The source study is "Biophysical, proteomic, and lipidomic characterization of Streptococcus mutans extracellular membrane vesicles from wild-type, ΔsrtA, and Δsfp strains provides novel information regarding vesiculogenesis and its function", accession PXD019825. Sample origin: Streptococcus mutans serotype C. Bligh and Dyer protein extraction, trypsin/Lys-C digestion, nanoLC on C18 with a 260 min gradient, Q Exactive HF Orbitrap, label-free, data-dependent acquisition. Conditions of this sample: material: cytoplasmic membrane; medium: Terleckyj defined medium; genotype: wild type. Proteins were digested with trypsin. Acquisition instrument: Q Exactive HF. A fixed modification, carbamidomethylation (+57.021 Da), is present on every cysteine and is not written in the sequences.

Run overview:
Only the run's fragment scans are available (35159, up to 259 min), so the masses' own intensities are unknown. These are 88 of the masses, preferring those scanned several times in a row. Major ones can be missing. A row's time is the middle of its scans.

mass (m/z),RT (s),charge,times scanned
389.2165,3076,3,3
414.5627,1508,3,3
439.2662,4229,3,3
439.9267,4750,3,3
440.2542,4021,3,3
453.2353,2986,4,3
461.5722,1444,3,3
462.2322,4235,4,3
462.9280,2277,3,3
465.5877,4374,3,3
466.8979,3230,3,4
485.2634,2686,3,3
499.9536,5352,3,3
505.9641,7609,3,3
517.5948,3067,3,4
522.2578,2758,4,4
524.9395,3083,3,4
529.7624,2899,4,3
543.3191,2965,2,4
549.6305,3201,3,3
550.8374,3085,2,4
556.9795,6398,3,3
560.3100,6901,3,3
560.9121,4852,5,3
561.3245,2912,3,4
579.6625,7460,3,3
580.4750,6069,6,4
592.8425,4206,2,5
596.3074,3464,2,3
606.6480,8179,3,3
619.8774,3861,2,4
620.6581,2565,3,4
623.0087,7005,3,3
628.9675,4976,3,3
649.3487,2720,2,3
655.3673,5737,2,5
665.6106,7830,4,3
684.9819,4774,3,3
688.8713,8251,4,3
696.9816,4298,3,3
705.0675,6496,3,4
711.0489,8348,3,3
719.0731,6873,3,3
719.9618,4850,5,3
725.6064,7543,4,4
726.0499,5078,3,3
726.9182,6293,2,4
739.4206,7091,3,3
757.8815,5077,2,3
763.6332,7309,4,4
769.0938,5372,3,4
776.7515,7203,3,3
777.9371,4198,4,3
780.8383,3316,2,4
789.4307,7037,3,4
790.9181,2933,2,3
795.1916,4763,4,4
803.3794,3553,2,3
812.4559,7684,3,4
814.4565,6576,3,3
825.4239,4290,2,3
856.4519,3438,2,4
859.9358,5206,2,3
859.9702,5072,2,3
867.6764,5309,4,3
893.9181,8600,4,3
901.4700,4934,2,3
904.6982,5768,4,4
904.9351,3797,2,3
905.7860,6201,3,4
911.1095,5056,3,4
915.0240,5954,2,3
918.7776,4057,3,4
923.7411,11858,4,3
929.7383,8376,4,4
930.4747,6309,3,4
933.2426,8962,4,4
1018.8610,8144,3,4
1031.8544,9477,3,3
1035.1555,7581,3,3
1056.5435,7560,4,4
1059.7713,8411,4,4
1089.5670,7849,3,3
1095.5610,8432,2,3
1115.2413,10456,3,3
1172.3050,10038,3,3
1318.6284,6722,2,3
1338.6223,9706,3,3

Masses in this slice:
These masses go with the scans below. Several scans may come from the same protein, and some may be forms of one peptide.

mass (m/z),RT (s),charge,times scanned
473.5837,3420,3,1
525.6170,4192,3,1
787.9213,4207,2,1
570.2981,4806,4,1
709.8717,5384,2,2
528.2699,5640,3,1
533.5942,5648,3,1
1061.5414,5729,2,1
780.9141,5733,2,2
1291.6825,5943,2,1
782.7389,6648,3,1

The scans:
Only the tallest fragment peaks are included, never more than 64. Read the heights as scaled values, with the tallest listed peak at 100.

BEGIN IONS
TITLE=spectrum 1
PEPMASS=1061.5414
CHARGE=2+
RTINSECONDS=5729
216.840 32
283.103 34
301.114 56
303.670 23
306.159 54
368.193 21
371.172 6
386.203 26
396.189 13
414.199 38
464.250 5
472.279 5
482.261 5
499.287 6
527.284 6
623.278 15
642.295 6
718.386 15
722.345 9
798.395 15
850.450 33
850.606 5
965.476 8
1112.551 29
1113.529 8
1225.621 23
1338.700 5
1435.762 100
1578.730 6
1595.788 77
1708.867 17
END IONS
Top candidate: EGNLICPILFDKVTTDMR
P(correct): 99%
Other candidates: none
Ions assigned: 283.10 is b3-H2O; 301.11 is b3; 306.16 is y2; 371.17 is internal-ICP; 386.20 is a4; 396.19 is b4-H2O; 414.20 is b4; 499.29 is a5; 527.28 is b5; 623.28 is y5; 718.39 is y12++; 722.35 is y6; 798.40 is y13++; 850.45 is y7; 965.48 is y8; 1112.55 is y9; 1225.62 is y10; 1338.70 is y11; 1435.76 is y12; 1595.79 is y13; 1708.87 is y14

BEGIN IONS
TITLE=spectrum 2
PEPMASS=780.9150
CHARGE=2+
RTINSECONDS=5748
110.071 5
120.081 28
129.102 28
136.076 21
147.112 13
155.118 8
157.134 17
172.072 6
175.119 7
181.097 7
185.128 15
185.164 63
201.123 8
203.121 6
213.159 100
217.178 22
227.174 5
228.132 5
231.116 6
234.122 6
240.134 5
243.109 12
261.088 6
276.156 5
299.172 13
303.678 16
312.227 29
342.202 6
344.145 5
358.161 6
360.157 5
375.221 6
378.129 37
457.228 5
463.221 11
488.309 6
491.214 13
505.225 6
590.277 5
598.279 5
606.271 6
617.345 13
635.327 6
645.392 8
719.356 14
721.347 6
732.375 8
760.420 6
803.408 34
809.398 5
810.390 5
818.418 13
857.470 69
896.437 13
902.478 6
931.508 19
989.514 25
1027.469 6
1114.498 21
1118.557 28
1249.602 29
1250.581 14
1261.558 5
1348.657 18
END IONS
Top candidate: VLVMESVADELVEK
P(correct): 99%
Other candidates: none
Ions assigned: 129.10 is y1-H2O; 147.11 is y1; 185.16 is a2; 203.12 is internal-VM-CO; 213.16 is b2; 231.12 is internal-VM; 261.09 is internal-ME; 276.16 is y2; 312.23 is b3; 342.20 is internal-ELV; 358.16 is internal-DEL; 360.16 is internal-VME; 375.22 is y3; 457.23 is internal-DELV; 488.31 is y4; 617.35 is y5; 732.38 is y6; 803.41 is y7; 902.48 is y8; 989.51 is y9; 1118.56 is y10; 1249.60 is y11; 1348.66 is y12

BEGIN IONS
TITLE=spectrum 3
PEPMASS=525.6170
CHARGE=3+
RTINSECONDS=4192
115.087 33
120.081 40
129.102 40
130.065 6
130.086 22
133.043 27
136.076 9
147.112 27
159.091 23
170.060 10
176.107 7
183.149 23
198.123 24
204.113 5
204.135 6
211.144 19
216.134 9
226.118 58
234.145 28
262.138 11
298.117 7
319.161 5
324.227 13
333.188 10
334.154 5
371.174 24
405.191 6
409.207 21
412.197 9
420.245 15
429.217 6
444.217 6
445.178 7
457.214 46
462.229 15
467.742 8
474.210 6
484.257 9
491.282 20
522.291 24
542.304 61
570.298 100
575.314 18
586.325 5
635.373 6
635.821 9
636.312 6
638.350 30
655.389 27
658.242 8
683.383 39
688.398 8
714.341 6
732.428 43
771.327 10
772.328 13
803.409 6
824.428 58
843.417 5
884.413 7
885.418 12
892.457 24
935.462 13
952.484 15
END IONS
Top candidate: REGNLICPILFDK
P(correct): 99%
Other candidates: none
Ions assigned: 120.08 is immonium F; 129.10 is y1-H2O; 130.09 is y1-NH3; 133.04 is immonium C(cam); 147.11 is y1; 262.14 is y2; 324.23 is internal-PIL; 333.19 is b6-H2O++; 371.17 is internal-ICP; 409.21 is y3; 429.22 is a4; 457.21 is b4; 484.26 is internal-LICP; 522.29 is y4; 542.30 is a5; 570.30 is b5; 586.33 is internal-PILFD; 635.37 is y5; 655.39 is a6; 683.38 is b6; 732.43 is y6; 843.42 is b7; 892.46 is y7
Likely also present: FEDHELIILETGR (3+), giving 462.23 is y4; 575.31 is y5; 658.24 is b5; 688.40 is y6; 771.33 is b6; 884.41 is b7

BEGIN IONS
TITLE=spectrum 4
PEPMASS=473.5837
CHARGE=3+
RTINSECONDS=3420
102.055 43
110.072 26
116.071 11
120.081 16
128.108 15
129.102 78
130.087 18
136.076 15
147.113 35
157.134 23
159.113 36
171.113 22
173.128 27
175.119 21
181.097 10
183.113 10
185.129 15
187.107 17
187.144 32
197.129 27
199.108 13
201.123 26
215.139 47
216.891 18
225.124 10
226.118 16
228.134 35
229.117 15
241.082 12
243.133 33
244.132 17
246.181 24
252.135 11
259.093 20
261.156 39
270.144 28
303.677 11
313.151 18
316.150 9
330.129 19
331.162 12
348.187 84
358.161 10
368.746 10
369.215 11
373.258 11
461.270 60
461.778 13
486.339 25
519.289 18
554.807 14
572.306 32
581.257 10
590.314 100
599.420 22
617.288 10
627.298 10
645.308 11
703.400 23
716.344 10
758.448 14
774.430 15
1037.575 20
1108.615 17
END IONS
Top candidate: VTSVEEAIEISNK
P(correct): 99%
Other candidates: none
Ions assigned: 102.06 is immonium E; 129.10 is y1-H2O; 130.09 is y1-NH3; 147.11 is y1; 173.13 is a2; 183.11 is b2-H2O; 201.12 is b2; 244.13 is y2-NH3; 261.16 is y2; 270.14 is b3-H2O; 316.15 is internal-SVE; 330.13 is internal-EEA; 331.16 is y3-NH3; 348.19 is y3; 358.16 is internal-VEE; 369.22 is b4-H2O; 461.27 is y4; 572.31 is y5-H2O; 590.31 is y5; 627.30 is b6-H2O; 645.31 is b6; 703.40 is y6; 716.34 is b7; 774.43 is y7

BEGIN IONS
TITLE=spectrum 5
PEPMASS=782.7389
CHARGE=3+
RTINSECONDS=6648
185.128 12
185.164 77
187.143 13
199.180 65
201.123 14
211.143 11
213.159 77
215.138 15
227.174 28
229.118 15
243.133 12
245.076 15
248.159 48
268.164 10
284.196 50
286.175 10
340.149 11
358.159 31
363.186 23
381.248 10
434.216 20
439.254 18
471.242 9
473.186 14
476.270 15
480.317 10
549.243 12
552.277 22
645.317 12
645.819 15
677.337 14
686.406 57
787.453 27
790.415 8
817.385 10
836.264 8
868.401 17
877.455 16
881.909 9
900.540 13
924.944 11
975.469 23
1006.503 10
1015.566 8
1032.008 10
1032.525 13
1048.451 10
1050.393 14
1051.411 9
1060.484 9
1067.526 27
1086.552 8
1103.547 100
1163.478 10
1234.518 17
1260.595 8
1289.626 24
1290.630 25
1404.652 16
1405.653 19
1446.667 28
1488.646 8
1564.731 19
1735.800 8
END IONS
Top candidate: VLALTIGNPEDDADITPLIDTK plus a sodium ion in place of a proton (+21.982 Da), site not determined
P(correct): 90%
Other candidates: none
Ions assigned: 185.13 is internal-LA; 185.16 is a2; 187.14 is internal-LT-CO; 199.18 is internal-LI-CO; 201.12 is internal-DI-CO; 211.14 is internal-PL; 213.16 is b2; 215.14 is internal-LT; 227.17 is internal-LI; 229.12 is internal-DI; 248.16 is y2; 284.20 is b3; 286.18 is y5-H2O++; 363.19 is y3; 439.25 is internal-PLID; 476.27 is y4; 480.32 is b5-H2O; 686.41 is y6; 787.45 is y7; 868.40 is y16++; 900.54 is y8; 924.94 is y17++; 975.47 is y18++; 1015.57 is y9; 1032.01 is y19++; 1067.53 is y20++; 1260.60 is b12; 1446.67 is b14; 1564.73 is y14; 1735.80 is y16

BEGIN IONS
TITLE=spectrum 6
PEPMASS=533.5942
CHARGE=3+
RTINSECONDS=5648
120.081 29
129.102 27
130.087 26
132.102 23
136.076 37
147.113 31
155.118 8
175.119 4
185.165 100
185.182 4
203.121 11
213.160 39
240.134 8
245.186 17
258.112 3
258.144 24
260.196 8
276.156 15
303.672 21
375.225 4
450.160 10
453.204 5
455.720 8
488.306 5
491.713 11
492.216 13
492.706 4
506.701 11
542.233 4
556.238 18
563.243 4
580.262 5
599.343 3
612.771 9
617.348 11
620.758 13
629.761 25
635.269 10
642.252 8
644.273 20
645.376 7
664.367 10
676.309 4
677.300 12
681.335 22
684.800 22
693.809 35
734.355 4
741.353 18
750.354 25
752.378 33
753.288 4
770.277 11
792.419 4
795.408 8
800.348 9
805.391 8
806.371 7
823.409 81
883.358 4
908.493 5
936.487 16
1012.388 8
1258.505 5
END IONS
Compared with scan 2, the neutral mass is about 37.95 Da heavier. Recurring here: scan 2's b2, y1, y2, y3, y4 and y5.
Top candidate: VLVMESVADELVEK, carrying a calcium ion in place of two protons (+37.947 Da) at an undetermined site
P(correct): 90%
Other candidates: none
Ions assigned: 129.10 is y1-H2O; 130.09 is y1-NH3; 147.11 is y1; 185.17 is a2; 213.16 is b2; 258.14 is y2-H2O; 276.16 is y2; 375.23 is y3; 488.31 is y4; 599.34 is y5-H2O; 617.35 is y5; 635.27 is y11-H2O++; 644.27 is y11++; 684.80 is y12-H2O++; 693.81 is y12++; 741.35 is y13-H2O++; 750.35 is y13++

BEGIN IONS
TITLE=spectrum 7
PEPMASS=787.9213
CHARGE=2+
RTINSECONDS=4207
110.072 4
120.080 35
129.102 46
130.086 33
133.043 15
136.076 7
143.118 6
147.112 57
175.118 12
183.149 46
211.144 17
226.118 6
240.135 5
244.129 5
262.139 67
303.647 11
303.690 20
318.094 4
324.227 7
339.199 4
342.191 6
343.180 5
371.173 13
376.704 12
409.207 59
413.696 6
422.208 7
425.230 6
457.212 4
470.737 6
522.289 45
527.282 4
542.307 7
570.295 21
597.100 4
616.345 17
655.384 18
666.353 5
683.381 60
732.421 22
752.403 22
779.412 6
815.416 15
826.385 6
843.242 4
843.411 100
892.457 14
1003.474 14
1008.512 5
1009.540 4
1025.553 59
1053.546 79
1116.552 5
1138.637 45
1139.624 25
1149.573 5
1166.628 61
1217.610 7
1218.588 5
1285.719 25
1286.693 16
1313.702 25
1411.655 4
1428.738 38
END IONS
The same neutral mass as scan 3, at another charge and at about the same time. The peaks in common include that scan's b6, b7, y1, y2, y3, y4, y6 and y7.
Top candidate: REGNLICPILFDK
P(correct): 99%
Other candidates: none
Ions assigned: 120.08 is immonium F; 129.10 is y1-H2O; 130.09 is y1-NH3; 133.04 is immonium C(cam); 147.11 is y1; 183.15 is internal-PI-CO; 211.14 is internal-PI; 244.13 is y2-H2O; 262.14 is y2; 324.23 is internal-PIL; 342.19 is b6++; 371.17 is internal-ICP; 409.21 is y3; 413.70 is b7-NH3++; 422.21 is b7++; 457.21 is b4; 470.74 is b8++; 522.29 is y4; 527.28 is b9++; 570.30 is b5; 655.38 is a6; 666.35 is b6-NH3; 683.38 is b6; 732.42 is y6; 779.41 is precursor-NH3++; 815.42 is a7; 826.39 is b7-NH3; 843.41 is b7; 892.46 is y7; 1025.55 is a9; 1053.55 is b9; 1138.64 is a10; 1166.63 is b10; 1313.70 is b11; 1428.74 is b12

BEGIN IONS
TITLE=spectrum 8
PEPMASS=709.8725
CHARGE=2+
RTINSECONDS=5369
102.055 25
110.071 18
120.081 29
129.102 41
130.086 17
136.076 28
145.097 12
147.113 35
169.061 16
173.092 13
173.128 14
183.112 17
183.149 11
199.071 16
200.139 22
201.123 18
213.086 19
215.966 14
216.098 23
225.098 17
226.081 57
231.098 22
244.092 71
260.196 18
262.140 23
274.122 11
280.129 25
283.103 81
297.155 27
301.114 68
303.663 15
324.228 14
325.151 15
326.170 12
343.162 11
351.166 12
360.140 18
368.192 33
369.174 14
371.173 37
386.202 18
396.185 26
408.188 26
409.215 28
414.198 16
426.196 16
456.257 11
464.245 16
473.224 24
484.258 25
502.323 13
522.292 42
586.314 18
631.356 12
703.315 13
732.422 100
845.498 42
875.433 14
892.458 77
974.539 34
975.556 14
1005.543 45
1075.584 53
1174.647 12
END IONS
Compared with scan 7, the neutral mass is about 156.10 Da lighter. The peaks in common include that scan's y1, y2, y4, y6 and y7. Shifted by that mass: scan 7's b4 to 301.11 (b3 here), b5 to 414.20 (b4 here).
Top candidate: EGNLICPILFDK
P(correct): 98%
Other candidates: none
Ions assigned: 102.06 is a1; 120.08 is immonium F; 129.10 is y1-H2O; 130.09 is y1-NH3; 147.11 is y1; 169.06 is b2-H2O; 262.14 is y2; 283.10 is b3-H2O; 301.11 is b3; 324.23 is internal-PIL; 371.17 is internal-ICP; 386.20 is a4; 396.19 is b4-H2O; 414.20 is b4; 484.26 is internal-LICP; 522.29 is y4; 732.42 is y6; 875.43 is y7-NH3; 892.46 is y7; 1005.54 is y8

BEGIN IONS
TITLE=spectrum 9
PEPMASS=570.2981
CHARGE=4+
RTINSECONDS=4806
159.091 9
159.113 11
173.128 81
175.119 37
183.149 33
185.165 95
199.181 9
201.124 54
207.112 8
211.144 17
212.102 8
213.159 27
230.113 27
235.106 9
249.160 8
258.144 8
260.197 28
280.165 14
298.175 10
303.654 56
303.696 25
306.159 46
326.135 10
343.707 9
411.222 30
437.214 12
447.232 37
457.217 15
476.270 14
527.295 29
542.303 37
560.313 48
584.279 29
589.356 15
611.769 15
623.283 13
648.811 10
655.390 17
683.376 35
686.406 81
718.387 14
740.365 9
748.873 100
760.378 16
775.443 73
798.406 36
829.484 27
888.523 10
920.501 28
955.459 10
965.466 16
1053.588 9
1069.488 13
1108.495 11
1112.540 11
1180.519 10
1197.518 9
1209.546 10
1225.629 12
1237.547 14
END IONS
Compared with scan 1, the neutral mass is about 156.10 Da heavier. The peaks in common include that scan's y2, y5, y8, y9, y10, y12++ and y13++. Shifted by that mass: that scan's b3 to 457.22 (b4 here), b5 to 683.38 (b6 here).
Top candidate: REGNLICPILFDKVTTDMR
P(correct): 99%
Other candidates: none
Ions assigned: 175.12 is y1; 306.16 is y2; 457.22 is b4; 623.28 is y5; 655.39 is a6; 683.38 is b6; 718.39 is y12++; 798.41 is y13++; 920.50 is b16-H2O++; 965.47 is y8; 1112.54 is y9; 1225.63 is y10

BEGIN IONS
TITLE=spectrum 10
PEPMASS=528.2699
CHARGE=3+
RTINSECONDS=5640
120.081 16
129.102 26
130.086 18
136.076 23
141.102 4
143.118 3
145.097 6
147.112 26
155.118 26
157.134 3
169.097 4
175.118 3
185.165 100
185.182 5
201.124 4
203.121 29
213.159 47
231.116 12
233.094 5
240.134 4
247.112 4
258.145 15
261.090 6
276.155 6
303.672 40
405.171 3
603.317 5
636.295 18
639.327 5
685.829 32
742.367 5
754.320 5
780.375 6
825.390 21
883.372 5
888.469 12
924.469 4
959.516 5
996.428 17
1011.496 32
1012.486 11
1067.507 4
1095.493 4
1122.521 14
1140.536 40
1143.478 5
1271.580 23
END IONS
Relative to scan 2, this peptide measures about 21.97 Da heavier. Shared peaks include that scan's b2, y1 and y2. Moved by the same mass: scan 2's y5 to 639.33, y7 to 825.39, y8 to 924.47, y9 to 1011.50, y10 to 1140.54.
Top candidate: VLVMESVADELVEK + a sodium ion in place of a proton (+21.982 Da) (site open)
P(correct): 90%
Other candidates: none
Ions assigned: 129.10 is y1-H2O; 130.09 is y1-NH3; 147.11 is y1; 185.17 is a2; 203.12 is internal-VM-CO; 213.16 is b2; 231.12 is internal-VM; 233.09 is internal-ME-CO; 258.15 is y2-H2O; 261.09 is internal-ME; 276.16 is y2; 636.30 is y11++; 639.33 is y5; 685.83 is y12++; 742.37 is y13++; 825.39 is y7; 924.47 is y8; 1011.50 is y9; 1067.51 is a10; 1095.49 is b10; 1122.52 is y10-H2O; 1140.54 is y10; 1271.58 is y11

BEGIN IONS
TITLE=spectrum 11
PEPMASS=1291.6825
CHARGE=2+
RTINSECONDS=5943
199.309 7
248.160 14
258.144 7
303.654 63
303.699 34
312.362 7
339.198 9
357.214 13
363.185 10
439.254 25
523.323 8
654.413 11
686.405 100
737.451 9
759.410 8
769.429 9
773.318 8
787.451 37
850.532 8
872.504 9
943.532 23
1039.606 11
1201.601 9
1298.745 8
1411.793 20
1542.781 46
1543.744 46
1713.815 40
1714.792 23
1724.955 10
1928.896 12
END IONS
Top candidate: EKVLALTIGNPEDDADITPLIDTK isolated at M+1
P(correct): 90%
Other candidates: none
Ions assigned: 248.16 is y2; 258.14 is b2; 339.20 is b3-H2O; 357.21 is b3; 363.19 is y3; 439.25 is internal-PLID; 523.32 is b5-H2O; 654.41 is b6; 686.41 is y6; 737.45 is b7-H2O; 787.45 is y7; 850.53 is b8-H2O; 1039.61 is b10; 1713.82 is y16

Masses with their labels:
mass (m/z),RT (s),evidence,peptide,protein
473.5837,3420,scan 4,VTSVEEAIEISNK,gapN
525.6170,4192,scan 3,REGNLICPILFDK,gapN
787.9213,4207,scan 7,REGNLICPILFDK,gapN
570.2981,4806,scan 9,REGNLICPILFDKVTTDMR,gapN
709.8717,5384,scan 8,EGNLICPILFDK,gapN
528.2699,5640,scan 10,VLVMESVADELVEK with a sodium ion in place of a proton (+21.982 Da); the site is not settled,gapN
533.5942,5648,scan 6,"VLVMESVADELVEK and a calcium ion in place of two protons (+37.947 Da), position not fixed by the fragments",gapN
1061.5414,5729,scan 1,EGNLICPILFDKVTTDMR,gapN
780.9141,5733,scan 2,VLVMESVADELVEK,gapN
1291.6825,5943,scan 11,EKVLALTIGNPEDDADITPLIDTK isolated at M+1,gapN
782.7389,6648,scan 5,"VLALTIGNPEDDADITPLIDTK, carrying a sodium ion in place of a proton (+21.982 Da) at an undetermined site",gapN

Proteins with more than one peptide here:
- Scans 1, 2, 3, 4, 5, 6, 7, 8, 9, 10 and 11: 8 peptides of NADP-dependent glyceraldehyde-3-phosphate dehydrogenase (gapN, Q59931). These scans cover residues 290-303, 306-329, 354-372 and 388-400 of its 475 residues.